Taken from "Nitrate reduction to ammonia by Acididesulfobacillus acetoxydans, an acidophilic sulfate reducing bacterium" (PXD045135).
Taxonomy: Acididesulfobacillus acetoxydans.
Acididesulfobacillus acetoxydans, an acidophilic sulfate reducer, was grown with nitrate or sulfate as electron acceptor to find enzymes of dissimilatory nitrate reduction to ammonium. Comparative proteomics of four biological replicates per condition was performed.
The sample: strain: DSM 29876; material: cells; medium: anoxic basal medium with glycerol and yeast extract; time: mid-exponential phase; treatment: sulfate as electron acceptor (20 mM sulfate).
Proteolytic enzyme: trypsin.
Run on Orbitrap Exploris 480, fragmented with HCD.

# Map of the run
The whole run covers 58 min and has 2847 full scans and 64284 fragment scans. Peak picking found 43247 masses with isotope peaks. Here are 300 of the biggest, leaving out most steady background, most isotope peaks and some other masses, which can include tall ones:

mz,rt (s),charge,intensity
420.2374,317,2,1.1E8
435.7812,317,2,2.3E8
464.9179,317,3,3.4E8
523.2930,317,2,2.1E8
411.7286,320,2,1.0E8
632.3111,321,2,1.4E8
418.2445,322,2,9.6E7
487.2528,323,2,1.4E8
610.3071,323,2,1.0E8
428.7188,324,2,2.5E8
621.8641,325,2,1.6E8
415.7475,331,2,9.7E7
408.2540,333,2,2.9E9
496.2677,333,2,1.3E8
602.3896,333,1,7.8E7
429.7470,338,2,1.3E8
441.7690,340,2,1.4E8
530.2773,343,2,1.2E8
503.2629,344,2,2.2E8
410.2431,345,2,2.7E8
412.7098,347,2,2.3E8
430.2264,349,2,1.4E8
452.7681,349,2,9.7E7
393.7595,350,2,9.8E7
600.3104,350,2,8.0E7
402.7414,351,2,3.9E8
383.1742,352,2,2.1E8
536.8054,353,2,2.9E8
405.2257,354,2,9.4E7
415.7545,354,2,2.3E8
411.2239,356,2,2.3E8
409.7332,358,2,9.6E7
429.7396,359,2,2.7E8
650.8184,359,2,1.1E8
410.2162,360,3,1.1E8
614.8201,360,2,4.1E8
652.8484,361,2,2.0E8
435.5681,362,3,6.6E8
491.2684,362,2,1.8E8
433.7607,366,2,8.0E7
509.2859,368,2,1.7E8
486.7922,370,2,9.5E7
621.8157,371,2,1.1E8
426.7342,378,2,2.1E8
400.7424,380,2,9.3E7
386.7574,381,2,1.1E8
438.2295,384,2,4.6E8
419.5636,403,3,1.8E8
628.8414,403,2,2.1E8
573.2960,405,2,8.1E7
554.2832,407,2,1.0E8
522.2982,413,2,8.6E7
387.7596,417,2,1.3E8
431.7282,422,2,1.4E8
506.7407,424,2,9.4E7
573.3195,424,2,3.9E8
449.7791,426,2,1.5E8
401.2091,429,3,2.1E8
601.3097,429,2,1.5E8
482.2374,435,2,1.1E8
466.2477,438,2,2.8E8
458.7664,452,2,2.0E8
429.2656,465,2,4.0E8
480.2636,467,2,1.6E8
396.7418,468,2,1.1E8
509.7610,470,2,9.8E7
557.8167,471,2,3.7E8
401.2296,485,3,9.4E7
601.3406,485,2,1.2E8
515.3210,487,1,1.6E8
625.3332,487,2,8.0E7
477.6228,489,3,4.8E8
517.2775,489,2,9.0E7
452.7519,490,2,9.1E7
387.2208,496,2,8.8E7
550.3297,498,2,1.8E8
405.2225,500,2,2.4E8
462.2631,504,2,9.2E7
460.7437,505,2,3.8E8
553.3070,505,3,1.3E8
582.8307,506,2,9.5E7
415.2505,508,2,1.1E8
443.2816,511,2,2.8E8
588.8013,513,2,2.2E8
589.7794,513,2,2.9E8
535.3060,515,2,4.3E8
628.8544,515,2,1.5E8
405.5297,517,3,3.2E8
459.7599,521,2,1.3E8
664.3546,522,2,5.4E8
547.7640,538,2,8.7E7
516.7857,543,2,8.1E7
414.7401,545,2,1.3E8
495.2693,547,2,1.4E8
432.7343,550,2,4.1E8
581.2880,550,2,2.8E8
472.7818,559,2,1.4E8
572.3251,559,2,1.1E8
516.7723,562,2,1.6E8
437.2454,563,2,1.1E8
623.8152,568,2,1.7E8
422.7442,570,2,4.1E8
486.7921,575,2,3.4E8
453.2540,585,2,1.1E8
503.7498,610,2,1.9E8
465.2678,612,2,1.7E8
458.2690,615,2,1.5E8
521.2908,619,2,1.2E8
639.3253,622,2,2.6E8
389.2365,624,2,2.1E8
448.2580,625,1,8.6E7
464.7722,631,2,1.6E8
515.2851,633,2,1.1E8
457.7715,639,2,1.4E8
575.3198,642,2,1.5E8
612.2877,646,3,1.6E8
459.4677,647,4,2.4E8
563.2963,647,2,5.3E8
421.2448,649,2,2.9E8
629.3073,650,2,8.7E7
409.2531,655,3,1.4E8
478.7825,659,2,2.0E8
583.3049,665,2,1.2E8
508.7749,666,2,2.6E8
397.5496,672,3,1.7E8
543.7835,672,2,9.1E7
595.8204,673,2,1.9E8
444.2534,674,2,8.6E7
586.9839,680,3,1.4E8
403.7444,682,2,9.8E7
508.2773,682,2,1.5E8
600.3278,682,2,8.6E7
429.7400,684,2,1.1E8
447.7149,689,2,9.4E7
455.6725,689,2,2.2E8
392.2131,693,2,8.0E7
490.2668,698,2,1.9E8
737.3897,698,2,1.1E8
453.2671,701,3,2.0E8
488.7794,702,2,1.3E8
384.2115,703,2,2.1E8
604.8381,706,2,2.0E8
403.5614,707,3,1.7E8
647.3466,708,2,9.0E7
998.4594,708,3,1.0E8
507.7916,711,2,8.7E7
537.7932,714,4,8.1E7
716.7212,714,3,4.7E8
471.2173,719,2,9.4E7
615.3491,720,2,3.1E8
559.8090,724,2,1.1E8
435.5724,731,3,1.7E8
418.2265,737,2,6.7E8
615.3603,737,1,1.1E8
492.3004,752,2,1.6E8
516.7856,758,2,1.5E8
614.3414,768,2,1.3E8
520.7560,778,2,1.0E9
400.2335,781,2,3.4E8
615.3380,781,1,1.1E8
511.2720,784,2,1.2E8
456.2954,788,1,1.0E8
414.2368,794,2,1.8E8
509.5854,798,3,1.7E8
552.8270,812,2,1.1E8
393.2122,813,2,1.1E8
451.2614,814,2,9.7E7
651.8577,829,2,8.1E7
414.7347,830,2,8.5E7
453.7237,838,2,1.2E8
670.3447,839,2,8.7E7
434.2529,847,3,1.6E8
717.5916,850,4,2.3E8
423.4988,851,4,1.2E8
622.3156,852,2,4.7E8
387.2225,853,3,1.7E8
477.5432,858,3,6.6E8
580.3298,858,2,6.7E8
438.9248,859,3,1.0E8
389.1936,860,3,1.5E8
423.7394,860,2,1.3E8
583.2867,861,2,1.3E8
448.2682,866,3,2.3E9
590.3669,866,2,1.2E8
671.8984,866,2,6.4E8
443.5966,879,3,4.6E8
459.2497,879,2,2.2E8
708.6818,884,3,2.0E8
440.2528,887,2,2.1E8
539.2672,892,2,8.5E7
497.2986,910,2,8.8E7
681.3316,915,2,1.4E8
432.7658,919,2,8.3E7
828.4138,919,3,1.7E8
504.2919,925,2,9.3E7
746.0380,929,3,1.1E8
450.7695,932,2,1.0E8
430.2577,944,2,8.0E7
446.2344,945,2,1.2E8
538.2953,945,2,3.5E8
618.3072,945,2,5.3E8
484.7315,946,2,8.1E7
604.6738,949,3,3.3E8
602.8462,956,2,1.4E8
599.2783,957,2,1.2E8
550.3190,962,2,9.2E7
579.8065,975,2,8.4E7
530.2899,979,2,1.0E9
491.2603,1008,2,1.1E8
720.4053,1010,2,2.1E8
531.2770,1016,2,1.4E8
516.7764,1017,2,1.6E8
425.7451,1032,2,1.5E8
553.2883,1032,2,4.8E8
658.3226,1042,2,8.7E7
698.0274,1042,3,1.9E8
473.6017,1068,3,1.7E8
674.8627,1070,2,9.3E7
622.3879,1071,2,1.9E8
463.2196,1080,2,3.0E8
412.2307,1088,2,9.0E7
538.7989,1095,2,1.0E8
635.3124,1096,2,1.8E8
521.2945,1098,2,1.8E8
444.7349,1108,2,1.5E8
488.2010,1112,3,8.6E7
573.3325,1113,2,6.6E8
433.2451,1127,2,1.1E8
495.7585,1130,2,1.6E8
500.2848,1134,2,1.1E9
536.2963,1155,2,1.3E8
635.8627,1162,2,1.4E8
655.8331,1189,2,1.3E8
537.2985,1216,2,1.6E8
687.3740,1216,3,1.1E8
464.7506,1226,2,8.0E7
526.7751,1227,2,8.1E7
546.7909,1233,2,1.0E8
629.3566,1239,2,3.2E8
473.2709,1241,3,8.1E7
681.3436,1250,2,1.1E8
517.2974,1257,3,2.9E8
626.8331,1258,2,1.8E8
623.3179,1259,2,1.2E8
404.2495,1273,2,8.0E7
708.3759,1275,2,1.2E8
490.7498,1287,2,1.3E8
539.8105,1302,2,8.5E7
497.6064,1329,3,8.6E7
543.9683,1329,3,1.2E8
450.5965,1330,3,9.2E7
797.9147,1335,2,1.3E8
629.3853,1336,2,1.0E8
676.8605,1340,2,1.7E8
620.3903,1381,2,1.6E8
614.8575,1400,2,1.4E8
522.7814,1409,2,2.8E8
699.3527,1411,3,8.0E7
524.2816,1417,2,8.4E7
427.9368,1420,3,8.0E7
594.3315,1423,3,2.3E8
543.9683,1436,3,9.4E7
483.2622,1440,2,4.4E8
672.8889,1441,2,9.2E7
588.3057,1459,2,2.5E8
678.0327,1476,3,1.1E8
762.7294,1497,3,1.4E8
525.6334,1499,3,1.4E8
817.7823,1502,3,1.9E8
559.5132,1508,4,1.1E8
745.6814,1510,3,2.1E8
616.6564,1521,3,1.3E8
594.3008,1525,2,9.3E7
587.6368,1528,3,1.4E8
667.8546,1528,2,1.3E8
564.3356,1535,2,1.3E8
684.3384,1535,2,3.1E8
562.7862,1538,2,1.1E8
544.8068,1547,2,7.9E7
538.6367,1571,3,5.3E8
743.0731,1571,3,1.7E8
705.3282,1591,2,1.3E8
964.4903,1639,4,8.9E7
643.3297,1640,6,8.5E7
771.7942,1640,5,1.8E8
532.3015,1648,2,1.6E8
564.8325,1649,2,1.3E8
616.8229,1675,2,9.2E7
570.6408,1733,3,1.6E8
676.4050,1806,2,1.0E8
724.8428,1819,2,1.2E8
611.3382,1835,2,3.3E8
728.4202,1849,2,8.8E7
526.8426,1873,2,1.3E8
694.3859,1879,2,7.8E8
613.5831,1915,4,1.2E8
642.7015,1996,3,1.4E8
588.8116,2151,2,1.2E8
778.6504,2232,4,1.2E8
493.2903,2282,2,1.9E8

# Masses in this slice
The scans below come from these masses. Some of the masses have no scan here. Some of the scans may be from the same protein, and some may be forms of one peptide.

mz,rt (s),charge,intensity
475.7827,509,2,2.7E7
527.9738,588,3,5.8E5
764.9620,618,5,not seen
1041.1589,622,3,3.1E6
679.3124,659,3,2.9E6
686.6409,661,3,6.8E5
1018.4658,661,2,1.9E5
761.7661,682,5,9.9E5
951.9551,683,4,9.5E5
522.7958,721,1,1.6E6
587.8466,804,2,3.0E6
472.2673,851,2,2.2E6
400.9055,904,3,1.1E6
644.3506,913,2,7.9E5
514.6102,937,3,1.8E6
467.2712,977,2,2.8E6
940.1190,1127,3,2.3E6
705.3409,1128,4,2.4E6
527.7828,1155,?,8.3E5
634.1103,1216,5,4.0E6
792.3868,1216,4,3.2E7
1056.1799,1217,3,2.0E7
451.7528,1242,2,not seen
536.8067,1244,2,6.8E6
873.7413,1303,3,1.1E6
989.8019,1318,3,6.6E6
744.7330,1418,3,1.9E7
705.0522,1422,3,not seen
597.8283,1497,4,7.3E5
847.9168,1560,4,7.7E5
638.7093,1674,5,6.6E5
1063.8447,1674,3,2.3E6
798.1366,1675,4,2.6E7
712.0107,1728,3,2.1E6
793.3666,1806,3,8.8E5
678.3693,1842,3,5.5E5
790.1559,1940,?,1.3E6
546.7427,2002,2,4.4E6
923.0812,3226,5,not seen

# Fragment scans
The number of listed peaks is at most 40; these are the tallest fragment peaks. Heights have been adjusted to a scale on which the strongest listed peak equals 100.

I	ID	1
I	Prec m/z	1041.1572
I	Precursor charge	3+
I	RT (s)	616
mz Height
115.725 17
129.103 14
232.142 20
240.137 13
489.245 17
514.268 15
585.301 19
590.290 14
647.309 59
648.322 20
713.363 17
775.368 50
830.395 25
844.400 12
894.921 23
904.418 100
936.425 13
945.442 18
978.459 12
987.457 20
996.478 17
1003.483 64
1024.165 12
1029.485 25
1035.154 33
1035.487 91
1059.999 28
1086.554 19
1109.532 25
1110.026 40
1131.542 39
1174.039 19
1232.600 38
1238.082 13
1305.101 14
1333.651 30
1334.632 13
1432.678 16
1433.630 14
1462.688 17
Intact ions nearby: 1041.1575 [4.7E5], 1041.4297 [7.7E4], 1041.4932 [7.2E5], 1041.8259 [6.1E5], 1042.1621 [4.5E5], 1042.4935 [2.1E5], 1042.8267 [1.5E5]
Matched peaks: {"232.142": "y2", "489.245": "y5", "590.290": "y6", "647.309": "y7", "775.368": "y8", "904.418": "y9", "1003.483": "y10", "1131.542": "y11", "1232.600": "y12", "1333.651": "y13", "1462.688": "y14", "1432.678": "y29^2", "514.268": "b5", "585.301": "b6", "713.363": "b7", "844.400": "b8", "1086.554": "b10", "830.395": "b17^2", "894.921": "b18^2", "945.442": "b19^2", "1059.999": "b21^2", "1109.532": "b22^2", "1174.039": "b23^2", "1238.082": "b24^2", "240.137": "b2-H2O", "936.425": "b19-H2O^2", "987.457": "b20-NH3^2", "1035.154": "precursor-H2O^3", "1035.487": "precursor-NH3^3", "1110.026": "b22^2+i"}
Top candidate: KEAGQAQMNKGAGTSAEETTQVEQGTGAEGR - 0.99

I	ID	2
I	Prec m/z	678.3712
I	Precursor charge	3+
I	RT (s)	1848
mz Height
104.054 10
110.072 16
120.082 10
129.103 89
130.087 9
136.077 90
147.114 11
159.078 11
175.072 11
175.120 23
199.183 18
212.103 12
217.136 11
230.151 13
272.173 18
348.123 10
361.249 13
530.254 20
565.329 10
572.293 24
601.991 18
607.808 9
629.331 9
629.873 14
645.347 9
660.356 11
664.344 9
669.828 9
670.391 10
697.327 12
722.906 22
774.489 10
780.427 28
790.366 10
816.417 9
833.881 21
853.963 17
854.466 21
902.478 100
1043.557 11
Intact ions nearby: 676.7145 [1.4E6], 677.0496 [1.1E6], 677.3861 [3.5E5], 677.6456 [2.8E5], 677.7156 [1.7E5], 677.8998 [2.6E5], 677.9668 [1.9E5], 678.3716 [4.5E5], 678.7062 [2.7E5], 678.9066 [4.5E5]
Matched peaks: {"175.120": "y1", "629.873": "y10^2", "722.906": "y12^2", "780.427": "y13^2", "853.963": "y14^2", "902.478": "y15^2", "601.991": "y15^3", "230.151": "b2", "120.082": "imm F", "854.466": "y14^2+i"}
Top candidate: TKPFDADFLLLSPREQR - 0.90

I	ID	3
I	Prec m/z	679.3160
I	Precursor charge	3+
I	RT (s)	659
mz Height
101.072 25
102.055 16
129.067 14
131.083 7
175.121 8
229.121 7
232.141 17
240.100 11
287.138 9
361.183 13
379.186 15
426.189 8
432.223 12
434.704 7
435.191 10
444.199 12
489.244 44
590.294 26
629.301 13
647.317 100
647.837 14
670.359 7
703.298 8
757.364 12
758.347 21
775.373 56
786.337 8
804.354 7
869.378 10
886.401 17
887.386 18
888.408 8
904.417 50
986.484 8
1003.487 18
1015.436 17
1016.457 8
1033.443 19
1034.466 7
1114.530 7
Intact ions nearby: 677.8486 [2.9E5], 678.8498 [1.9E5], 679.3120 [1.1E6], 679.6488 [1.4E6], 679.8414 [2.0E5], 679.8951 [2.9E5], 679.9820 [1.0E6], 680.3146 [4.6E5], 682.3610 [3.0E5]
Relative to scan 1, this peptide measures about 1085.52 Da lighter. Shared peaks include that scan's y2, y5, y6, y7, y8, y9 and y10.
Matched peaks: {"175.121": "y1", "232.141": "y2", "361.183": "y3", "432.223": "y4", "489.244": "y5", "590.294": "y6", "647.317": "y7", "775.373": "y8", "904.417": "y9", "1003.487": "y10", "129.067": "b2", "287.138": "b4", "703.298": "b8", "1033.443": "b11", "629.301": "y7-H2O", "757.364": "y8-H2O", "758.347": "y8-NH3", "379.186": "y8-H2O^2", "886.401": "y9-H2O", "444.199": "y9-NH3^2", "786.337": "b9-H2O", "887.386": "b10-H2O", "1015.436": "b11-H2O", "101.072": "a2", "229.121": "internal VE", "102.055": "imm E"}
Top candidate: GAGTSAEETTQVEQGTGAEGR - 0.99

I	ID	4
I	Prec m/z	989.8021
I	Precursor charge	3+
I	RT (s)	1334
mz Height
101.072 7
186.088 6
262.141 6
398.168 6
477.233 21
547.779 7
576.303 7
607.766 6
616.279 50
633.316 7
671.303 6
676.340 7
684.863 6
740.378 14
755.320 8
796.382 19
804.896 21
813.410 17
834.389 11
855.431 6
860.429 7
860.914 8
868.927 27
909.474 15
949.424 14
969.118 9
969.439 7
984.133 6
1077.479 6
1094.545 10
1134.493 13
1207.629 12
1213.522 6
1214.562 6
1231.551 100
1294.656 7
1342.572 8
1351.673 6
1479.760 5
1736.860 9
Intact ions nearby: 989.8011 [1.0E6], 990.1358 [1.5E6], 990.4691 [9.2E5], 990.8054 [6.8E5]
Matched peaks: {"262.141": "y2", "477.233": "y4", "576.303": "y5", "834.389": "y7", "949.424": "y8", "1077.479": "y9", "1134.493": "y10", "1231.551": "y11", "616.279": "y11^2", "633.316": "b5", "796.382": "b6", "909.474": "b7", "1094.545": "b9", "547.779": "b9^2", "1207.629": "b10", "1294.656": "b11", "1351.673": "b12", "676.340": "b12^2", "1479.760": "b13", "740.378": "b13^2", "804.896": "b14^2", "1736.860": "b15", "868.927": "b15^2", "1213.522": "y11-H2O", "607.766": "y11-NH3^2", "1342.572": "y12-NH3", "671.303": "y12-H2O^2", "860.429": "b15-NH3^2", "984.133": "precursor-NH3^3", "186.088": "internal GQ", "398.168": "internal PGQD", "101.072": "imm Q"}
Top candidate: YGKFHYLGQLSGQEQPGQDEEVSQDK - 0.99

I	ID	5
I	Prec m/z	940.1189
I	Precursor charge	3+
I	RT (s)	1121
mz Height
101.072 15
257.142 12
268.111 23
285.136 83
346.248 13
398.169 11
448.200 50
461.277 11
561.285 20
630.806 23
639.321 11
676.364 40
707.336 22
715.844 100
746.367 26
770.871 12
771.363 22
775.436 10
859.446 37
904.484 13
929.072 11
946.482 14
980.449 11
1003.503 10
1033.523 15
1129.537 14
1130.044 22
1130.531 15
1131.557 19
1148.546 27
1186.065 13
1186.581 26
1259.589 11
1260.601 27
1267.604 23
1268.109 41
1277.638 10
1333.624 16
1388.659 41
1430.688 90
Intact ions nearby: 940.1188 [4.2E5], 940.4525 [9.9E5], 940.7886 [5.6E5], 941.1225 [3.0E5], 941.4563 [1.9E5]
Matched peaks: {"346.248": "y3", "461.277": "y4", "676.364": "y6", "775.436": "y7", "904.484": "y8", "1033.523": "y9", "1148.546": "y10", "1333.624": "y12", "1430.688": "y13", "715.844": "y13^2", "980.449": "y18^2", "1129.537": "y21^2", "1186.065": "y22^2", "1267.604": "y23^2", "285.136": "b2", "448.200": "b3", "561.285": "b4", "746.367": "b6", "859.446": "b7", "946.482": "b8", "1003.503": "b9", "1131.557": "b10", "1260.601": "b11", "630.806": "b11^2", "1388.659": "b12", "1130.531": "y10-H2O", "1259.589": "y11-NH3", "707.336": "y13-NH3^2", "770.871": "y14-H2O^2", "771.363": "y14-NH3^2", "257.142": "a2", "398.169": "internal PGQD", "101.072": "imm Q", "1130.044": "y21^2+i", "1268.109": "y23^2+i"}
Top candidate: FHYLGQLSGQEQPGQDEEVSQDKAK - 0.99

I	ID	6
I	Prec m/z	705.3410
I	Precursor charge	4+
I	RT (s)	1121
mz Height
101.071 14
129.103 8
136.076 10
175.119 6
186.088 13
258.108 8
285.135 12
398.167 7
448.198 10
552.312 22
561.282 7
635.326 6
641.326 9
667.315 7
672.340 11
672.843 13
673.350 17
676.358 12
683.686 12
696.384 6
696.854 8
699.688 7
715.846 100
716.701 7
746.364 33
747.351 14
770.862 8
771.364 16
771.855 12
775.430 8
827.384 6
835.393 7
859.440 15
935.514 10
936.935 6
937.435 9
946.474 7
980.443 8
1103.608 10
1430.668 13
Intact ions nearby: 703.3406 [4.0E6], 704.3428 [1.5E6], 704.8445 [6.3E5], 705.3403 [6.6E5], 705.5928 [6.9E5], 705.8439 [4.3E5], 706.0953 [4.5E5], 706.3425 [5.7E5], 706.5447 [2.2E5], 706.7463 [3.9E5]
Same neutral mass as scan 5, at another charge and at about the same time. The peaks in common include that scan's b6, b7, b8, y6, y7, y13, y13^2 and y18^2.
Matched peaks: {"676.358": "y6", "775.430": "y7", "667.315": "y12^2", "1430.668": "y13", "715.846": "y13^2", "936.935": "y17^2", "980.443": "y18^2", "285.135": "b2", "448.198": "b3", "561.282": "b4", "746.364": "b6", "859.440": "b7", "946.474": "b8", "129.103": "y1-H2O", "770.862": "y14-H2O^2", "771.364": "y14-NH3^2", "835.393": "y15-H2O^2", "827.384": "b15-NH3^2", "186.088": "internal GQ", "258.108": "internal QE", "398.167": "internal PGQD", "101.071": "imm Q", "136.076": "imm Y", "937.435": "y17^2+i"}
Top candidate: FHYLGQLSGQEQPGQDEEVSQDKAK - 0.90

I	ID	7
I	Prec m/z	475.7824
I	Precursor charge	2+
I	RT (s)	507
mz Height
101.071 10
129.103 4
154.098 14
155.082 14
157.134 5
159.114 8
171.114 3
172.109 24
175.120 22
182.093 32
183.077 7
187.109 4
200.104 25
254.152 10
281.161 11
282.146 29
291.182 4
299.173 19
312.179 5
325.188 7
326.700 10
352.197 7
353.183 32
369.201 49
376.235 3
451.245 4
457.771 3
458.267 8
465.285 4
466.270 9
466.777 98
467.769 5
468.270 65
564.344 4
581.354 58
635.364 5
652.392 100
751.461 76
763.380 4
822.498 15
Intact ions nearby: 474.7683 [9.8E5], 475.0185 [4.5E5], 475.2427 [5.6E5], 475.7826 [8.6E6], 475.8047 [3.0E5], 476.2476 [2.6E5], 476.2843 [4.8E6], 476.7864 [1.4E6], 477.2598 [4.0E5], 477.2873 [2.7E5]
Matched peaks: {"175.120": "y1", "312.179": "y2", "369.201": "y3", "468.270": "y4", "581.354": "y5", "291.182": "y5^2", "652.392": "y6", "326.700": "y6^2", "751.461": "y7", "376.235": "y7^2", "822.498": "y8", "200.104": "b2", "299.173": "b3", "451.245": "y4-NH3", "635.364": "y6-NH3", "182.093": "b2-H2O", "183.077": "b2-NH3", "281.161": "b3-H2O", "282.146": "b3-NH3", "352.197": "b4-H2O", "353.183": "b4-NH3", "465.285": "b5-H2O", "466.270": "b5-NH3", "101.071": "a1", "172.109": "a2", "466.777": "precursor-H2O^2", "171.114": "internal AV"}
Top candidate: QAVALVGHR - 0.99

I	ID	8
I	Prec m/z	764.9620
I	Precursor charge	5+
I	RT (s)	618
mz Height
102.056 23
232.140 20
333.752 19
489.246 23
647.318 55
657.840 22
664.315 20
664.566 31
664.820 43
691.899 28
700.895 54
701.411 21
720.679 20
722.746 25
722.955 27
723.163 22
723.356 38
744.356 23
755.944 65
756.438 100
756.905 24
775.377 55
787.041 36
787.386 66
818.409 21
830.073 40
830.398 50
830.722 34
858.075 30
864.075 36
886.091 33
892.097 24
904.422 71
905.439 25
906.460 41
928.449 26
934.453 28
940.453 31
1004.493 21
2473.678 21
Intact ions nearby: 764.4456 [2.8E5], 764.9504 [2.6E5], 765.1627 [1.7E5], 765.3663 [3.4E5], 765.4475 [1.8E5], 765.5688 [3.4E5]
Against scan 1, the neutral mass is about 699.32 Da heavier. Recurring here: that scan's y2, y5, y7, y8 and y9.
Matched peaks: {"232.140": "y2", "489.246": "y5", "647.318": "y7", "775.377": "y8", "904.422": "y9", "787.041": "b24^3", "102.056": "a1"}
Top candidate: ELGGNGRKEAGQAQM[Oxidation]NKGAGTSAEETTQVEQGTGAEGR - 0.60

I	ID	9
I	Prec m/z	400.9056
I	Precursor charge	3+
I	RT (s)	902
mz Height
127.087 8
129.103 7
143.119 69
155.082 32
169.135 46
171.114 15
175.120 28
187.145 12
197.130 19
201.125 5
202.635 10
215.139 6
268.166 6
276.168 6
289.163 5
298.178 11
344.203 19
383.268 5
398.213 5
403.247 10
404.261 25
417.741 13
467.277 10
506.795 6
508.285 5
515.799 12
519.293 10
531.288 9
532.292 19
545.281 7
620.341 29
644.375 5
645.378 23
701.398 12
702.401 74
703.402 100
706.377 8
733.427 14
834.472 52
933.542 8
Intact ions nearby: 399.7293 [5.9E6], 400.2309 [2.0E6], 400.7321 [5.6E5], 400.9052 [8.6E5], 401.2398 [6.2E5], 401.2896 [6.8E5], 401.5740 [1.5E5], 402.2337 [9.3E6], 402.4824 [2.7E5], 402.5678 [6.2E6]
Matched peaks: {"404.261": "y3", "202.635": "y3^2", "519.293": "y4", "620.341": "y5", "733.427": "y6", "834.472": "y7", "417.741": "y7^2", "933.542": "y8", "467.277": "y8^2", "515.799": "y9^2", "344.203": "y9^3", "171.114": "b2", "268.166": "b3", "129.103": "y1-H2O", "506.795": "y9-H2O^2", "143.119": "a2", "298.178": "internal PVT"}
Top candidate: GLPVTITDTRK - 0.99

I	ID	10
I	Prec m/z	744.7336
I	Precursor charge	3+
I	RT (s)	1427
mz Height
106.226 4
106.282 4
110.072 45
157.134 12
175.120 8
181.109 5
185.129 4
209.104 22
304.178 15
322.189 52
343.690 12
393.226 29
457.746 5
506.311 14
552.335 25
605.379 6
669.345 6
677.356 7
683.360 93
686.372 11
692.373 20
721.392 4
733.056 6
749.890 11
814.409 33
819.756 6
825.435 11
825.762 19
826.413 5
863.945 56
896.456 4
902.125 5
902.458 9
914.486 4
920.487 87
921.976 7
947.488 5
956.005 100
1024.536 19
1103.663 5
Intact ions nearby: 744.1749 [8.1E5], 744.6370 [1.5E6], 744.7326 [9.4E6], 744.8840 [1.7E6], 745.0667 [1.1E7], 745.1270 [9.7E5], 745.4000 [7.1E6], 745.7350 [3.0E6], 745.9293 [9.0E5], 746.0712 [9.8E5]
Matched peaks: {"175.120": "y1", "686.372": "y6", "343.690": "y6^2", "914.486": "y8", "457.746": "y8^2", "692.373": "y12^2", "749.890": "y13^2", "814.409": "y14^2", "863.945": "y15^2", "920.487": "y16^2", "956.005": "y17^2", "1024.536": "y18^2", "683.360": "y18^3", "185.129": "b2", "322.189": "b3", "393.226": "b4", "506.311": "b5", "605.379": "b6", "669.345": "y6-NH3", "947.488": "y17-NH3^2", "304.178": "b3-H2O", "157.134": "a2", "181.109": "internal HA-CO", "209.104": "internal HA", "110.072": "imm H"}
Top candidate: AIHALVEDQVLEVEPGRNSR - 0.99

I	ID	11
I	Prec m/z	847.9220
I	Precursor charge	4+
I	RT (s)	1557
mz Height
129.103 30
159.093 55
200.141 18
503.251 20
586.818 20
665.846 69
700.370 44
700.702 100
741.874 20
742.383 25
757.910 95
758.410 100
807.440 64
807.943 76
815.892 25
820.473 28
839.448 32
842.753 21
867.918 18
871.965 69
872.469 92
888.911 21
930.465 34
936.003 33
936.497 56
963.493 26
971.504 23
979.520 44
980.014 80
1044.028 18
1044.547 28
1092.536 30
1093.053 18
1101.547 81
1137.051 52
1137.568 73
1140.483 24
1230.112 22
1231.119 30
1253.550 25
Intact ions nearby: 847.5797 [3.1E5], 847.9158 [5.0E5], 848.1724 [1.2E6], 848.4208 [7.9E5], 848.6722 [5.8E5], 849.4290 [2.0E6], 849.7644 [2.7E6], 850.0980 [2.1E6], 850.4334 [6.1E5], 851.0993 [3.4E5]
Matched peaks: {"586.818": "y11^2", "665.846": "y13^2", "757.910": "y15^2", "807.440": "y16^2", "871.965": "y17^2", "936.003": "y18^2", "979.520": "y19^2", "1044.028": "y20^2", "1101.547": "y21^2", "1137.051": "y22^2", "1230.112": "y23^2", "200.141": "b2", "503.251": "b5", "742.383": "b8", "930.465": "b10", "129.103": "y1-H2O", "1092.536": "y21-H2O^2", "1093.053": "y21-NH3^2", "159.093": "imm W", "758.410": "y15^2+i", "807.943": "y16^2+i", "872.469": "y17^2+i", "936.497": "y18^2+i", "980.014": "y19^2+i"}
Top candidate: AKESSPAASTWADESQEVLAGTGERELGGNGRK - 0.90

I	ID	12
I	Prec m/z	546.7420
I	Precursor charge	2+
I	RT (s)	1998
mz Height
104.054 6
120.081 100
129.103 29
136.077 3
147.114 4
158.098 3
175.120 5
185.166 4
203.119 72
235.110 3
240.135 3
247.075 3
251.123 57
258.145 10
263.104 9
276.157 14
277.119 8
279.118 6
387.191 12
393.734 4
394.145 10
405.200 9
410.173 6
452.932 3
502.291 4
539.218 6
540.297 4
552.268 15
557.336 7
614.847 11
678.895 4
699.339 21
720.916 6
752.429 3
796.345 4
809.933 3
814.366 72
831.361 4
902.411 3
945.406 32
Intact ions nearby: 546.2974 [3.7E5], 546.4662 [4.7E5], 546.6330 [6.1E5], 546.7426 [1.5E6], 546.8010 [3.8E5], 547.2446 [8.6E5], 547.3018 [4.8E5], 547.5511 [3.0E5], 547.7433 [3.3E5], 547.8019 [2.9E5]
Matched peaks: {"147.114": "y1", "276.157": "y2", "405.200": "y3", "552.268": "y4", "699.339": "y5", "814.366": "y6", "945.406": "y7", "279.118": "b2", "394.145": "b3", "129.103": "y1-H2O", "258.145": "y2-H2O", "387.191": "y3-H2O", "251.123": "a2", "235.110": "internal DF-CO", "247.075": "internal MD", "263.104": "internal DF", "277.119": "internal FE", "410.173": "internal DFF", "539.218": "internal DFFE", "104.054": "imm M", "120.081": "imm F"}
Top candidate: FMDFFEEK - 0.99

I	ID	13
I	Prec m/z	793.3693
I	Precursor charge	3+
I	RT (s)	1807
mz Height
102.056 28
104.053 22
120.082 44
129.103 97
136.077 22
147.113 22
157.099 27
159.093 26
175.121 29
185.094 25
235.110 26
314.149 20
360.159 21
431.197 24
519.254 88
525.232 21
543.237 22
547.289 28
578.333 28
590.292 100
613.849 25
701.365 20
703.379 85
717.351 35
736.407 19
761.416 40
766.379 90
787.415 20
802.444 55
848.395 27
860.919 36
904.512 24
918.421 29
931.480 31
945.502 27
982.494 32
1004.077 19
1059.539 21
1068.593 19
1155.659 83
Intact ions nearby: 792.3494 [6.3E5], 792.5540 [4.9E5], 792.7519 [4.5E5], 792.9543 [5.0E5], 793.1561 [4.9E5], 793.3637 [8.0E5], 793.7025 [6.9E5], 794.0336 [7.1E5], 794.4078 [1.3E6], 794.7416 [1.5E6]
Matched peaks: {"175.121": "y1", "519.254": "y5", "590.292": "y6", "703.379": "y7", "802.444": "y8", "931.480": "y9", "1059.539": "y10", "918.421": "y17^2", "543.237": "b6", "525.232": "b6-H2O", "102.056": "a1", "159.093": "imm W"}
Top candidate: ESSPAASTWADESQEVLAGTGER - 0.90

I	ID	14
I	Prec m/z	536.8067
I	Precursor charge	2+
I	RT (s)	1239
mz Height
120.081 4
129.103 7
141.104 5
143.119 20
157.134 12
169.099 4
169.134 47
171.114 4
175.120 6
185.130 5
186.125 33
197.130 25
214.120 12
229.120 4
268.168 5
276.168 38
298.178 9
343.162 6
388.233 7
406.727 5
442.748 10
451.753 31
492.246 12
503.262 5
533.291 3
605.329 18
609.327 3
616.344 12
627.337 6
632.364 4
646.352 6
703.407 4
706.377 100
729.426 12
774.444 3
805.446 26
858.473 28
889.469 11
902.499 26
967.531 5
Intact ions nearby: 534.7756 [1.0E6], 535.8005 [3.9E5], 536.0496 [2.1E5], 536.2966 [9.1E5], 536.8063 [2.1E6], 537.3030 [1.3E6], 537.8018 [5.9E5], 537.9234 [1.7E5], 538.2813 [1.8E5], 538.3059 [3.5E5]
Against scan 9, the neutral mass is about 128.10 Da lighter. Recurring here: that scan's b2 and b3. Moved by the same mass: scan 9's y3 to 276.168 (y2 here), y5 to 492.246 (y4 here), y6 to 605.329 (y5 here), y7 to 706.377 (y6 here), y8 to 805.446 (y7 here).
Matched peaks: {"175.120": "y1", "276.168": "y2", "492.246": "y4", "605.329": "y5", "706.377": "y6", "805.446": "y7", "902.499": "y8", "451.753": "y8^2", "171.114": "b2", "268.168": "b3", "442.748": "y8-H2O^2", "143.119": "a2", "169.134": "internal PV-CO", "197.130": "internal PV", "298.178": "internal PVT", "627.337": "internal PVTITD"}
Top candidate: GLPVTITDTR - 0.99
Further peaks fit a co-eluting peptide: NVEIIDNVR (2+), giving b2 214.120, b3 343.162, y3 388.233, y4 503.262, y5 616.344, y6 729.426, y7 858.473

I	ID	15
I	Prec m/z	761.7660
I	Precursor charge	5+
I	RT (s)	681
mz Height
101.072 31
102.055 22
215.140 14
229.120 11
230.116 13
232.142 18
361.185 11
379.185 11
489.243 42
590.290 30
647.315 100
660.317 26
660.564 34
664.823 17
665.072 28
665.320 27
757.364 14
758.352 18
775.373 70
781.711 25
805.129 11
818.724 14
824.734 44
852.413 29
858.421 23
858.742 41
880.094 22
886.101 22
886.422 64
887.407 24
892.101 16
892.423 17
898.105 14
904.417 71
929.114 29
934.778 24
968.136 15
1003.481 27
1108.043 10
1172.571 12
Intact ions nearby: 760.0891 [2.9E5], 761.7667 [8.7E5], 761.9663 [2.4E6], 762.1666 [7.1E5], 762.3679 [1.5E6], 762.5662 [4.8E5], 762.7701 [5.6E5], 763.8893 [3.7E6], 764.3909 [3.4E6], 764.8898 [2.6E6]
Compared with scan 1, the neutral mass is about 683.34 Da heavier. The peaks in common include that scan's y2, y5, y6, y7, y8, y9 and y10.
Matched peaks: {"232.142": "y2", "361.185": "y3", "489.243": "y5", "590.290": "y6", "647.315": "y7", "775.373": "y8", "904.417": "y9", "1003.481": "y10", "781.711": "b24^3", "824.734": "b25^3", "892.101": "b27^3", "934.778": "b28^3", "757.364": "y8-H2O", "379.185": "y8-H2O^2", "102.055": "a1", "215.140": "a2", "758.352": "precursor-NH3^5", "229.120": "internal VE", "230.116": "internal TQ", "101.072": "imm Q"}
Top candidate: ELGGNGRKEAGQAQMNKGAGTSAEETTQVEQGTGAEGR - 0.90

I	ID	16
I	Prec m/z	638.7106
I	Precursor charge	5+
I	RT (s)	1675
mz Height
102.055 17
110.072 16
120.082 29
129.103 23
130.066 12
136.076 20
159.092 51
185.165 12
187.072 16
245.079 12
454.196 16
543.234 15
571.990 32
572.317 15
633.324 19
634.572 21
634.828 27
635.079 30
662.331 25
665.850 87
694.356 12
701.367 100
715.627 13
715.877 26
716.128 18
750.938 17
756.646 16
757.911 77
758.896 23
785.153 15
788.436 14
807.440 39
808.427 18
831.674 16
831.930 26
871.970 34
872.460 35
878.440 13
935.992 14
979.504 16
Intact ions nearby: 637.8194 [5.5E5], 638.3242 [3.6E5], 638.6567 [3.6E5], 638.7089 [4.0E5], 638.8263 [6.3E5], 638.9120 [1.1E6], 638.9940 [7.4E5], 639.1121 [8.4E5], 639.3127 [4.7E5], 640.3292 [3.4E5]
Compared with scan 11, this peptide measures about 199.14 Da lighter. Recurring here: that scan's y13^2, y15^2, y16^2, y17^2, y18^2 and y19^2. Moved by the same mass: that scan's b8 to 543.234 (b6 here).
Matched peaks: {"665.850": "y13^2", "701.367": "y14^2", "757.911": "y15^2", "807.440": "y16^2", "871.970": "y17^2", "935.992": "y18^2", "979.504": "y19^2", "543.234": "b6", "129.103": "y1-H2O", "454.196": "b5-H2O", "102.055": "a1", "187.072": "internal AD", "245.079": "internal DE", "159.092": "imm W"}
Top candidate: ESSPAASTWADESQEVLAGTGERELGGNGRK - 0.90

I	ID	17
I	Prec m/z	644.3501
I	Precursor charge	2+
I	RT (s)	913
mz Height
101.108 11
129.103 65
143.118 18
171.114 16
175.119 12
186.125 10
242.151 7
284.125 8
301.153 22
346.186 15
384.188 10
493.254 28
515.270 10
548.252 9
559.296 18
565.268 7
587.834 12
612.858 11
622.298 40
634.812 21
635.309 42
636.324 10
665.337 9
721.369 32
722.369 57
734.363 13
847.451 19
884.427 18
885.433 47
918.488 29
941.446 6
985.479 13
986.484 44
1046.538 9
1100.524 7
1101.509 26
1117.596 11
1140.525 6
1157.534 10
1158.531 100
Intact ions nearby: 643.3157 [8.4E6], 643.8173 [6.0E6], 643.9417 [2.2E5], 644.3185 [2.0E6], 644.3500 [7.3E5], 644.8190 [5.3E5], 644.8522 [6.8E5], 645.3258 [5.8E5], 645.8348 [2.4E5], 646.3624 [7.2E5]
Matched peaks: {"175.119": "y1", "734.363": "y6", "847.451": "y7", "918.488": "y8", "1046.538": "y9", "1117.596": "y10", "559.296": "y10^2", "171.114": "b2", "242.151": "b3", "515.270": "y9-NH3^2", "143.118": "a2", "101.108": "imm K"}
Top candidate: GIAQALNEKGMR - 0.99
Further peaks fit a co-eluting peptide: KGDTYVEFGGGR (2+), giving b2 186.125, b3 301.153, y4 346.186, y5 493.254, b5 565.268, y6 622.298, y7 721.369, y8 884.427, y9 985.479, y11 1157.534

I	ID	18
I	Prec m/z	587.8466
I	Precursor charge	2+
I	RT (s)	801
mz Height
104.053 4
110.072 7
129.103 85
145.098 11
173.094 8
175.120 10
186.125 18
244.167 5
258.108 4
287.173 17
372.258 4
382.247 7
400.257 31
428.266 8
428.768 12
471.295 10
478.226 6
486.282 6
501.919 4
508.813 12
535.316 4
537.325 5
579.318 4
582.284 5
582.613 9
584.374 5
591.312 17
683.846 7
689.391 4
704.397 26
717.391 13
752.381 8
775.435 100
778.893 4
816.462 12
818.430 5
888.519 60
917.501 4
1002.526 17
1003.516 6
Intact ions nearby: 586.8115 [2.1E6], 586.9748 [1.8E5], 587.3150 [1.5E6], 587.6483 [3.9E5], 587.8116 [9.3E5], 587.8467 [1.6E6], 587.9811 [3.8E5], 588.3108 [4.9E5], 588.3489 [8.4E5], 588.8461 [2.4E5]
Matched peaks: {"478.226": "y4", "591.312": "y5", "704.397": "y6", "775.435": "y7", "888.519": "y8", "508.813": "y9^2", "537.325": "y10^2", "287.173": "b3", "400.257": "b4", "471.295": "b5", "584.374": "b6", "382.247": "b4-H2O", "186.125": "internal GK"}
Top candidate: TGKIAILRSES - 0.99

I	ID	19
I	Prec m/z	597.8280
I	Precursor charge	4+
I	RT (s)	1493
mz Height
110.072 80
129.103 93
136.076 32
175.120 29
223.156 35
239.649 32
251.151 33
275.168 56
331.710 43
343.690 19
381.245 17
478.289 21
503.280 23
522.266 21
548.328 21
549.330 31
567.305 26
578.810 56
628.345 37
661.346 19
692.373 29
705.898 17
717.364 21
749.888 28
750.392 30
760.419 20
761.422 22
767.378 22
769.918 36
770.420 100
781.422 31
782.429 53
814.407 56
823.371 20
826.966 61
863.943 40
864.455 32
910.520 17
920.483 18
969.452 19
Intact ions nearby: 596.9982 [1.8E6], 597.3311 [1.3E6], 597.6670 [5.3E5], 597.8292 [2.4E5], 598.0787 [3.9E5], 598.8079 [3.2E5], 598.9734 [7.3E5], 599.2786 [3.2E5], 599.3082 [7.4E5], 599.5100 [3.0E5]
Against scan 10, this peptide measures about 156.10 Da heavier. Recurring here: that scan's y1, y6^2, y12^2, y13^2, y14^2, y15^2 and y16^2. Moved by the same mass: scan 10's b3 to 478.289 (b4 here), b4 to 549.330 (b5 here).
Matched peaks: {"175.120": "y1", "343.690": "y6^2", "522.266": "y9^2", "578.810": "y10^2", "628.345": "y11^2", "692.373": "y12^2", "749.888": "y13^2", "814.407": "y14^2", "863.943": "y15^2", "920.483": "y16^2", "478.289": "b4", "239.649": "b4^2", "549.330": "b5", "275.168": "b5^2", "331.710": "b6^2", "381.245": "b7^2", "503.280": "b9^2", "567.305": "b10^2", "223.156": "internal IH-CO", "251.151": "internal IH", "110.072": "imm H", "750.392": "y13^2+i"}
Top candidate: RAIHALVEDQVLEVEPGRNSR - 0.99

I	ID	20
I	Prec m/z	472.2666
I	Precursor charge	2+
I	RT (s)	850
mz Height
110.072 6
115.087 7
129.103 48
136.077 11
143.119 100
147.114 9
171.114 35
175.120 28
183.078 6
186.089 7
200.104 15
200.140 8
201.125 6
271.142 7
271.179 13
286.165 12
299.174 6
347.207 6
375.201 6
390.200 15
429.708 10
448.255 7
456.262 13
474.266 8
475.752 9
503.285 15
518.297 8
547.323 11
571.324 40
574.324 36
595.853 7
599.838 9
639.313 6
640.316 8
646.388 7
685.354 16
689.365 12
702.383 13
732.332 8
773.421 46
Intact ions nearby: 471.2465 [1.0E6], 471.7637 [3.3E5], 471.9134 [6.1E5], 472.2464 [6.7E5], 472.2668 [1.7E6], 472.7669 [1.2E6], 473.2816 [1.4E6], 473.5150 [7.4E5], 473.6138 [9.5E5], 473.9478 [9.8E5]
Against scan 17, the neutral mass is about 344.17 Da lighter. Shared peaks include scan 17's b2. Shifted by that mass: scan 17's y6 to 390.200 (y3 here), y7 to 503.285 (y4 here), y8 to 574.324 (y5 here), y9 to 702.383 (y6 here), y10 to 773.421 (y7 here).
Matched peaks: {"147.114": "y1", "390.200": "y3", "503.285": "y4", "574.324": "y5", "702.383": "y6", "773.421": "y7", "171.114": "b2", "129.103": "y1-H2O", "685.354": "y6-NH3", "143.119": "a2", "200.104": "internal AQ", "271.142": "internal AQA", "299.174": "internal ALN"}
Top candidate: GIAQALNEK - 0.99

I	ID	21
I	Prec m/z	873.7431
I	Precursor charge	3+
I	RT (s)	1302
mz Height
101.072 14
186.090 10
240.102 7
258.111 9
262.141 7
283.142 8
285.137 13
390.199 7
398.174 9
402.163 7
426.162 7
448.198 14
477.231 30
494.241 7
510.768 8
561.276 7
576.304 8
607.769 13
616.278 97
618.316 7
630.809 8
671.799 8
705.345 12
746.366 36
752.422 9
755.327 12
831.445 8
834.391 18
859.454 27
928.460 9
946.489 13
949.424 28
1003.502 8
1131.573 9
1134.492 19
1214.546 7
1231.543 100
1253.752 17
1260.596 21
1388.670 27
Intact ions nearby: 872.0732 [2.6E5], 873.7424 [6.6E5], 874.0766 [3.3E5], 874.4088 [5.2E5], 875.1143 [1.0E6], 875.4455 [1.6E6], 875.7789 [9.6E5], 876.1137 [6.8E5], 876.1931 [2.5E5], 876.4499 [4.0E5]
Against scan 5, the neutral mass is about 199.13 Da lighter. The peaks in common include that scan's b6, b7, b8, b9, b10, b11, b11^2 and b12. Shifted by that mass: scan 5's y4 to 262.141 (y2 here), y6 to 477.231 (y4 here), y7 to 576.304 (y5 here), y8 to 705.345 (y6 here), y9 to 834.391 (y7 here).
Matched peaks: {"262.141": "y2", "390.199": "y3", "477.231": "y4", "576.304": "y5", "705.345": "y6", "834.391": "y7", "949.424": "y8", "1134.492": "y10", "1231.543": "y11", "616.278": "y11^2", "285.137": "b2", "448.198": "b3", "561.276": "b4", "618.316": "b5", "746.366": "b6", "859.454": "b7", "946.489": "b8", "1003.502": "b9", "1131.573": "b10", "1260.596": "b11", "630.809": "b11^2", "1388.670": "b12", "1214.546": "y11-NH3", "607.769": "y11-NH3^2", "671.799": "y12-NH3^2", "928.460": "b8-H2O", "186.090": "internal GQ", "258.111": "internal QE", "283.142": "internal QPG", "402.163": "internal SGQE", "101.072": "imm Q"}
Top candidate: FHYLGQLSGQEQPGQDEEVSQDK - 0.99

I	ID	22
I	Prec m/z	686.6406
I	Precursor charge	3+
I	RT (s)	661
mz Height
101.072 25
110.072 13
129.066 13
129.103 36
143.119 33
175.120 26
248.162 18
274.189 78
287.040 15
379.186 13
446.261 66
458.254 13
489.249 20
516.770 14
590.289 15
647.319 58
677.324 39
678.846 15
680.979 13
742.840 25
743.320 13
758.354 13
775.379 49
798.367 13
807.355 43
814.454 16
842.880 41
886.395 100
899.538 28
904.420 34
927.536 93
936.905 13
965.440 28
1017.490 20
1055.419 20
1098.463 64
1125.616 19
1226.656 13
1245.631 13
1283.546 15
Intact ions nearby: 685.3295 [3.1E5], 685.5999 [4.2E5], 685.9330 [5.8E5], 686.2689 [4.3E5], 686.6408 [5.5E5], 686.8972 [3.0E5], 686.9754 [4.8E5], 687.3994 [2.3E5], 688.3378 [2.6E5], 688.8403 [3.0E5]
Compared with scan 3, this peptide measures about 21.97 Da heavier. Recurring here: that scan's b2, y1, y5, y6, y7, y8 and y9. Shifted by that mass: that scan's b11 to 1055.419.
Matched peaks: {"175.120": "y1", "489.249": "y5", "590.289": "y6", "647.319": "y7", "775.379": "y8", "904.420": "y9", "742.840": "y14^2", "807.355": "y15^2", "842.880": "y16^2", "886.395": "y17^2", "936.905": "y18^2", "965.440": "y19^2", "129.066": "b2", "1055.419": "b11", "1283.546": "b13", "758.354": "y8-NH3", "379.186": "y8-H2O^2", "798.367": "y15-H2O^2", "101.072": "a2", "680.979": "precursor-NH3^3"}
Top candidate: GAGTSAEETTQVEQGTGAEGR and a sodium ion in place of a proton (+21.982 Da), position not fixed by the fragments - 0.90

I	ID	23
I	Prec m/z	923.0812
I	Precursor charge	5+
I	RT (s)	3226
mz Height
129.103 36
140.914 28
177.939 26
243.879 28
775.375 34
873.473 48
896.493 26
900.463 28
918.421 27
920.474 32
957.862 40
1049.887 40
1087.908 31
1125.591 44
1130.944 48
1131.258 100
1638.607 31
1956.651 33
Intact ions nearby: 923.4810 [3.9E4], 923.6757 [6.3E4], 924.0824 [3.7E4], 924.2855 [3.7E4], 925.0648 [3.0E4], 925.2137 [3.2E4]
Matched peaks: no assignments
Top candidate: no peptide assigned

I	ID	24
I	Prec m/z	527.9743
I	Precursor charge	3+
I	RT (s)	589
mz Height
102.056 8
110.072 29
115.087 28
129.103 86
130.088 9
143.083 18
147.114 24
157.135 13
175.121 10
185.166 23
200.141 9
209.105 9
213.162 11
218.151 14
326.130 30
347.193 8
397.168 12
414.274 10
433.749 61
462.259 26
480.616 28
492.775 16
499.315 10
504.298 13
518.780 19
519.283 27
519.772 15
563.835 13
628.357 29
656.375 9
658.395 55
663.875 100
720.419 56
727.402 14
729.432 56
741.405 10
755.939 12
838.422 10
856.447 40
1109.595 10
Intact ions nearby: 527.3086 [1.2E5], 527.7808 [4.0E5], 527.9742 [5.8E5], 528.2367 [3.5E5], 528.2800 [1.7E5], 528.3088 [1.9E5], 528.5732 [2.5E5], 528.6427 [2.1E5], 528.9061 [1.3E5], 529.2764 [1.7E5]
Matched peaks: {"147.114": "y1", "218.151": "y2", "414.274": "y4", "499.315": "y9^2", "563.835": "y10^2", "628.357": "y11^2", "663.875": "y12^2", "720.419": "y13^2", "480.616": "y13^3", "755.939": "y14^2", "504.298": "y14^3", "143.083": "b2", "129.103": "y1-H2O", "130.088": "y1-NH3", "200.141": "y2-H2O", "462.259": "b9-NH3^2", "115.087": "a2", "102.056": "imm E"}
Top candidate: AALAEEKARVEPVAK - 0.99
Further peaks fit a co-eluting peptide: MGHAGAIIER (2+), giving y1 175.121, b3 326.130, b4 397.168, y6 658.395, y7 729.432

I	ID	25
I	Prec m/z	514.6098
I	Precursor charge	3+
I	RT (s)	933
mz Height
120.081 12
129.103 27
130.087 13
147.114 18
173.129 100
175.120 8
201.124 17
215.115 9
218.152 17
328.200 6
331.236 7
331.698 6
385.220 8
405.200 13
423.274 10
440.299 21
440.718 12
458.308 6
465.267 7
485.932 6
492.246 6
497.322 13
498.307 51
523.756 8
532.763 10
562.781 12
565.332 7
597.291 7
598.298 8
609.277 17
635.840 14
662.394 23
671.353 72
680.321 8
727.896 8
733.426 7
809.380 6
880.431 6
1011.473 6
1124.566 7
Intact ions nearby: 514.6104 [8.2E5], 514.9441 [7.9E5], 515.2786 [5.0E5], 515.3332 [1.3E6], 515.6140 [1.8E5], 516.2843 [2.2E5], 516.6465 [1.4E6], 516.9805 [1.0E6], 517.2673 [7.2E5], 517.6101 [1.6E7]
Matched peaks: {"147.114": "y1", "218.152": "y2", "331.236": "y3", "565.332": "y5", "662.394": "y6", "331.698": "y6^2", "733.426": "y7", "635.840": "y11^2", "671.353": "y12^2", "727.896": "y13^2", "201.124": "b2", "809.380": "b7", "405.200": "b7^2", "880.431": "b8", "440.718": "b8^2", "532.763": "b10^2", "129.103": "y1-H2O", "130.087": "y1-NH3", "523.756": "b10-H2O^2", "597.291": "b11-H2O^2", "173.129": "a2", "120.081": "imm F"}
Top candidate: SLAERHDAPSFLAK - 0.99

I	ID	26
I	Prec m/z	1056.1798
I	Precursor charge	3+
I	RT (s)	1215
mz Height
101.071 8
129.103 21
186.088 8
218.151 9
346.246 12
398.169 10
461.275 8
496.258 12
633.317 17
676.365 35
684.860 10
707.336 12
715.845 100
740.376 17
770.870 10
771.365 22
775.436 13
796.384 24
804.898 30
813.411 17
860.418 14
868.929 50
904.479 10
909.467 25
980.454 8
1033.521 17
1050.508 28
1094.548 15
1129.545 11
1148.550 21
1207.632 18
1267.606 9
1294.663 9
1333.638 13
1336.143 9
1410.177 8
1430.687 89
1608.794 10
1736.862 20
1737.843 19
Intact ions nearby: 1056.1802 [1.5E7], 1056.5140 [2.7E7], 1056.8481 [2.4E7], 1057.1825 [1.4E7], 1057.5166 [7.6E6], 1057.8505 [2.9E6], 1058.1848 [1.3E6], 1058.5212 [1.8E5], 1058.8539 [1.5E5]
Compared with scan 4, this peptide measures about 199.13 Da heavier. The peaks in common include that scan's b7, b9, b10, b11, b13^2, b14^2, b15 and b15^2. Shifted by that mass: that scan's y2 to 461.275 (y4 here), y4 to 676.365 (y6 here), y5 to 775.436 (y7 here), y7 to 1033.521 (y9 here), y8 to 1148.550 (y10 here).
Matched peaks: {"218.151": "y2", "346.246": "y3", "461.275": "y4", "676.365": "y6", "775.436": "y7", "904.479": "y8", "1033.521": "y9", "1148.550": "y10", "1333.638": "y12", "1430.687": "y13", "715.845": "y13^2", "980.454": "y18^2", "1129.545": "y21^2", "1267.606": "y23^2", "1336.143": "y24^2", "496.258": "b4", "633.317": "b5", "796.384": "b6", "909.467": "b7", "1094.548": "b9", "1207.632": "b10", "1294.663": "b11", "740.376": "b13^2", "1608.794": "b14", "804.898": "b14^2", "1736.862": "b15", "868.929": "b15^2", "129.103": "y1-H2O", "707.336": "y13-NH3^2", "770.870": "y14-H2O^2", "771.365": "y14-NH3^2", "860.418": "b15-NH3^2", "1050.508": "precursor-NH3^3", "186.088": "internal GQ", "398.169": "internal PGQD", "101.071": "imm Q"}
Top candidate: YGKFHYLGQLSGQEQPGQDEEVSQDKAK - 0.99

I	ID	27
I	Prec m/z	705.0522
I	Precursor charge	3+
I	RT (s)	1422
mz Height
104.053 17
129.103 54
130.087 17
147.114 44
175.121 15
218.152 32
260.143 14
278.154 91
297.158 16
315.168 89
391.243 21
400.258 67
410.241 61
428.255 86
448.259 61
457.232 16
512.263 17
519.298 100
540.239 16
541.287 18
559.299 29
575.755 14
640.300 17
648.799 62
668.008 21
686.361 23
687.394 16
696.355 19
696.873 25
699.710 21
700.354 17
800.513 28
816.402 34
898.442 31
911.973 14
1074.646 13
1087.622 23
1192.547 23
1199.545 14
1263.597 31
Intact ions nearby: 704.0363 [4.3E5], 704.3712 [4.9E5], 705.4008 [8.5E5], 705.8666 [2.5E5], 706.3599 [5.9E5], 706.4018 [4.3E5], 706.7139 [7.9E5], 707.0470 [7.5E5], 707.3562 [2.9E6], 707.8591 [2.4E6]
Matched peaks: {"175.121": "y1", "800.513": "y7", "1087.622": "y10", "816.402": "b8", "457.232": "b9^2", "104.053": "imm M"}
Top candidate: GAAEKVEMPISEAGVEVIKR - 0.90

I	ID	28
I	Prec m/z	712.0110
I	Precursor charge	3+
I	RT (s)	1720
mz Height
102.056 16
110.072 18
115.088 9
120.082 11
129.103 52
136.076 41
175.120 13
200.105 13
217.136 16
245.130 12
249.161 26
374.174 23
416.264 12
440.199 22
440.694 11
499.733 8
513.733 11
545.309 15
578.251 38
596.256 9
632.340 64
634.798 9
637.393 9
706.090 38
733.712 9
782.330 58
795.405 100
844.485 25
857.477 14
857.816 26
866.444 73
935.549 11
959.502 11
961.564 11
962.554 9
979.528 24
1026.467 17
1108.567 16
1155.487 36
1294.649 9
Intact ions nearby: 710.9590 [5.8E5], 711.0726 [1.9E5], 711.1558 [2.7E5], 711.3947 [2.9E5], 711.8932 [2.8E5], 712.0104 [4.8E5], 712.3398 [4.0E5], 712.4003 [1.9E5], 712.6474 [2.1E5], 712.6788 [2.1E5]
Matched peaks: {"175.120": "y1", "416.264": "y3", "545.309": "y4", "632.340": "y5", "795.405": "y6", "866.444": "y7", "979.528": "y8", "1108.567": "y9", "200.105": "b2", "596.256": "b5", "782.330": "b7", "440.199": "b8^2", "1026.467": "b9", "513.733": "b9^2", "1155.487": "b10", "578.251": "b10^2", "634.798": "b11^2", "217.136": "internal PF-CO", "245.130": "internal PF", "374.174": "internal EPF", "102.056": "imm E", "110.072": "imm H", "120.082": "imm F", "136.076": "imm Y"}
Top candidate: AQMHQGEPFELAYSEIQR - 0.99

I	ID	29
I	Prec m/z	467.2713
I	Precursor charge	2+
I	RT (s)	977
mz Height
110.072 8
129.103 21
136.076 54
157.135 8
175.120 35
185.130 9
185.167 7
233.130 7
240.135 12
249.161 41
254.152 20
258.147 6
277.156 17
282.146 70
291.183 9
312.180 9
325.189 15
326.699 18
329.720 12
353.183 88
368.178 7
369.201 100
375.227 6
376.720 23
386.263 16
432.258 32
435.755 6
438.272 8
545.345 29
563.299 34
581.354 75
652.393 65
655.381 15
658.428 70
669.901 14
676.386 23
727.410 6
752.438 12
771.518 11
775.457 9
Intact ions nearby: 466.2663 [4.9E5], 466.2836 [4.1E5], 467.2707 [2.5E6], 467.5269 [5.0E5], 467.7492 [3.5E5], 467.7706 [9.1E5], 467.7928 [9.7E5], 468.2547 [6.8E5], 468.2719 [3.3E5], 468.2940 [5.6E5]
Compared with scan 7, the neutral mass is about 17.02 Da lighter. Recurring here: that scan's y1, y2, y3, y5, y5^2, y6 and y6^2. Moved by the same mass: scan 7's b3 to 282.146.
Matched peaks: {"175.120": "y1", "312.180": "y2", "369.201": "y3", "581.354": "y5", "291.183": "y5^2", "652.393": "y6", "326.699": "y6^2", "282.146": "b3", "353.183": "b4", "254.152": "a3", "325.189": "a4", "157.135": "internal AL-CO", "185.130": "internal AL", "110.072": "imm H"}
Top candidate: [Gln->pyro-Glu]-QAVALVGHR - 0.99

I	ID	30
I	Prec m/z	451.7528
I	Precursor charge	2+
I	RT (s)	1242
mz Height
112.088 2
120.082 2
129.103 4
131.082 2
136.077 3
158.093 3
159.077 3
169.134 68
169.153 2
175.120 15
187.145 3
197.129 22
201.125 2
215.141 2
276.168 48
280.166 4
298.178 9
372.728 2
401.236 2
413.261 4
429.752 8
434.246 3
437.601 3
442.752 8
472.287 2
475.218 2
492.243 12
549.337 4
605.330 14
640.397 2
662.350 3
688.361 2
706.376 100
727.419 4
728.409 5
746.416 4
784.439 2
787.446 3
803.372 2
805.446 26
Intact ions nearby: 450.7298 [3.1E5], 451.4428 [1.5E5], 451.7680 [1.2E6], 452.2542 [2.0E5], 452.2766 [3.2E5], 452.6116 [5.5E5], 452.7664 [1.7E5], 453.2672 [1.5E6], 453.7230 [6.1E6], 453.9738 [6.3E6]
Relative to scan 14, the neutral mass is about 170.11 Da lighter. Recurring here: that scan's y1, y2, y4, y5, y6 and y7.
Matched peaks: {"175.120": "y1", "276.168": "y2", "492.243": "y4", "605.330": "y5", "706.376": "y6", "805.446": "y7", "197.129": "b2", "298.178": "b3", "158.093": "y1-NH3", "475.218": "y4-NH3", "688.361": "y6-H2O", "280.166": "b3-H2O", "169.134": "a2", "442.752": "precursor-H2O^2", "187.145": "internal TI-CO", "201.125": "internal VT", "215.141": "internal TI", "112.088": "imm R-NH3"}
Top candidate: PVTITDTR - 0.99

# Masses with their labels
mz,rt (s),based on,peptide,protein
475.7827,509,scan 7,QAVALVGHR,Probable nicotinate-nucleotide pyrophosphorylase [carboxylating] (A0A8S0WE80)
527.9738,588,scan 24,AALAEEKARVEPVAK,aroK
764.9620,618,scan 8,ELGGNGRKEAGQAQM[Oxidation]NKGAGTSAEETTQVEQGTGAEGR (uncertain),"Uncharacterized protein (A0A8S0WFQ9), if the peptide is right"
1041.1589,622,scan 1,KEAGQAQMNKGAGTSAEETTQVEQGTGAEGR,Uncharacterized protein (A0A8S0WFQ9)
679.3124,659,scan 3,GAGTSAEETTQVEQGTGAEGR,Uncharacterized protein (A0A8S0WFQ9)
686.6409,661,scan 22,GAGTSAEETTQVEQGTGAEGR with a sodium ion in place of a proton (+21.982 Da); the site is not settled,Uncharacterized protein (A0A8S0WFQ9)
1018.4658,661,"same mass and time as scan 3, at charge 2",GAGTSAEETTQVEQGTGAEGR,Uncharacterized protein (A0A8S0WFQ9)
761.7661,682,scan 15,ELGGNGRKEAGQAQMNKGAGTSAEETTQVEQGTGAEGR,Uncharacterized protein (A0A8S0WFQ9)
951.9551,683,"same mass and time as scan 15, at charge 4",ELGGNGRKEAGQAQMNKGAGTSAEETTQVEQGTGAEGR,Uncharacterized protein (A0A8S0WFQ9)
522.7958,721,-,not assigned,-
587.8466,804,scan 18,TGKIAILRSES,Acetolactate synthase small subunit (A0A8S0Y360)
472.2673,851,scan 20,GIAQALNEK,aroK
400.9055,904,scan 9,GLPVTITDTRK,Probable nicotinate-nucleotide pyrophosphorylase [carboxylating] (A0A8S0WE80)
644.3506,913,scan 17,GIAQALNEKGMR,aroK
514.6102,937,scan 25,SLAERHDAPSFLAK,"Amino acid permease, conserved site (A0A8S0XYG7)"
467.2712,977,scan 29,[Gln->pyro-Glu]-QAVALVGHR,Probable nicotinate-nucleotide pyrophosphorylase [carboxylating] (A0A8S0WE80)
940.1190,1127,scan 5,FHYLGQLSGQEQPGQDEEVSQDKAK,Uncharacterized protein (A0A8S0WFQ9)
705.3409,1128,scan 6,FHYLGQLSGQEQPGQDEEVSQDKAK,Uncharacterized protein (A0A8S0WFQ9)
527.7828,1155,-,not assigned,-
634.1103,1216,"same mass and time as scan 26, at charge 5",YGKFHYLGQLSGQEQPGQDEEVSQDKAK,Uncharacterized protein (A0A8S0WFQ9)
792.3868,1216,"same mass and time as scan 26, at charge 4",YGKFHYLGQLSGQEQPGQDEEVSQDKAK,Uncharacterized protein (A0A8S0WFQ9)
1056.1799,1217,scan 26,YGKFHYLGQLSGQEQPGQDEEVSQDKAK,Uncharacterized protein (A0A8S0WFQ9)
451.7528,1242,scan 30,PVTITDTR,Probable nicotinate-nucleotide pyrophosphorylase [carboxylating] (A0A8S0WE80)
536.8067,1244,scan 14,GLPVTITDTR,Probable nicotinate-nucleotide pyrophosphorylase [carboxylating] (A0A8S0WE80)
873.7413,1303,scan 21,FHYLGQLSGQEQPGQDEEVSQDK,Uncharacterized protein (A0A8S0WFQ9)
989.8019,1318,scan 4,YGKFHYLGQLSGQEQPGQDEEVSQDK,Uncharacterized protein (A0A8S0WFQ9)
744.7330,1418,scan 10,AIHALVEDQVLEVEPGRNSR,Uncharacterized protein (A0A8S0WFQ9)
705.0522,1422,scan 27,GAAEKVEMPISEAGVEVIKR,endopeptidase La (A0A8S0VVG9)
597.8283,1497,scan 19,RAIHALVEDQVLEVEPGRNSR,Uncharacterized protein (A0A8S0WFQ9)
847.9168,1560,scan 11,AKESSPAASTWADESQEVLAGTGERELGGNGRK,Uncharacterized protein (A0A8S0WFQ9)
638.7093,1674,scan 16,ESSPAASTWADESQEVLAGTGERELGGNGRK,Uncharacterized protein (A0A8S0WFQ9)
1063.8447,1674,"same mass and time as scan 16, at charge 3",ESSPAASTWADESQEVLAGTGERELGGNGRK,Uncharacterized protein (A0A8S0WFQ9)
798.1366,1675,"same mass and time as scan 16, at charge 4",ESSPAASTWADESQEVLAGTGERELGGNGRK,Uncharacterized protein (A0A8S0WFQ9)
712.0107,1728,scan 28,AQMHQGEPFELAYSEIQR,Uncharacterized protein (A0A8S0WFQ9)
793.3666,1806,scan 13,ESSPAASTWADESQEVLAGTGER,Uncharacterized protein (A0A8S0WFQ9)
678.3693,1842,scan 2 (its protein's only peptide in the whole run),TKPFDADFLLLSPREQR,"Addiction module toxin, Txe/YoeB (A0A8S0W966) (rests on one peptide)"
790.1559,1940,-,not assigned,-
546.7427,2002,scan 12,FMDFFEEK,Uncharacterized protein (A0A8S0WFQ9)
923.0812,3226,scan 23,not assigned,-

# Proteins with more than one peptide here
- Scans 1, 3, 4, 5, 6, 10, 11, 12, 13, 15, 16, 19, 21, 22, 26 and 28: 14 peptides of Uncharacterized protein (DEACI_1926, A0A8S0WFQ9). These scans cover residues 11-36 and 47-156 of its 223 residues. Scan 8 may belong here too.
- Scans 7, 9, 14, 29 and 30: 4 peptides of Probable nicotinate-nucleotide pyrophosphorylase [carboxylating] (DEACI_0556, A0A8S0WE80). These scans cover residues 122-132 and 224-232 of its 297 residues.
- Scans 17, 20 and 24: 3 peptides of Multifunctional fusion protein (aroK, A0A8S0WYP1). These scans cover residues 133-144 and 265-279 of its 467 residues.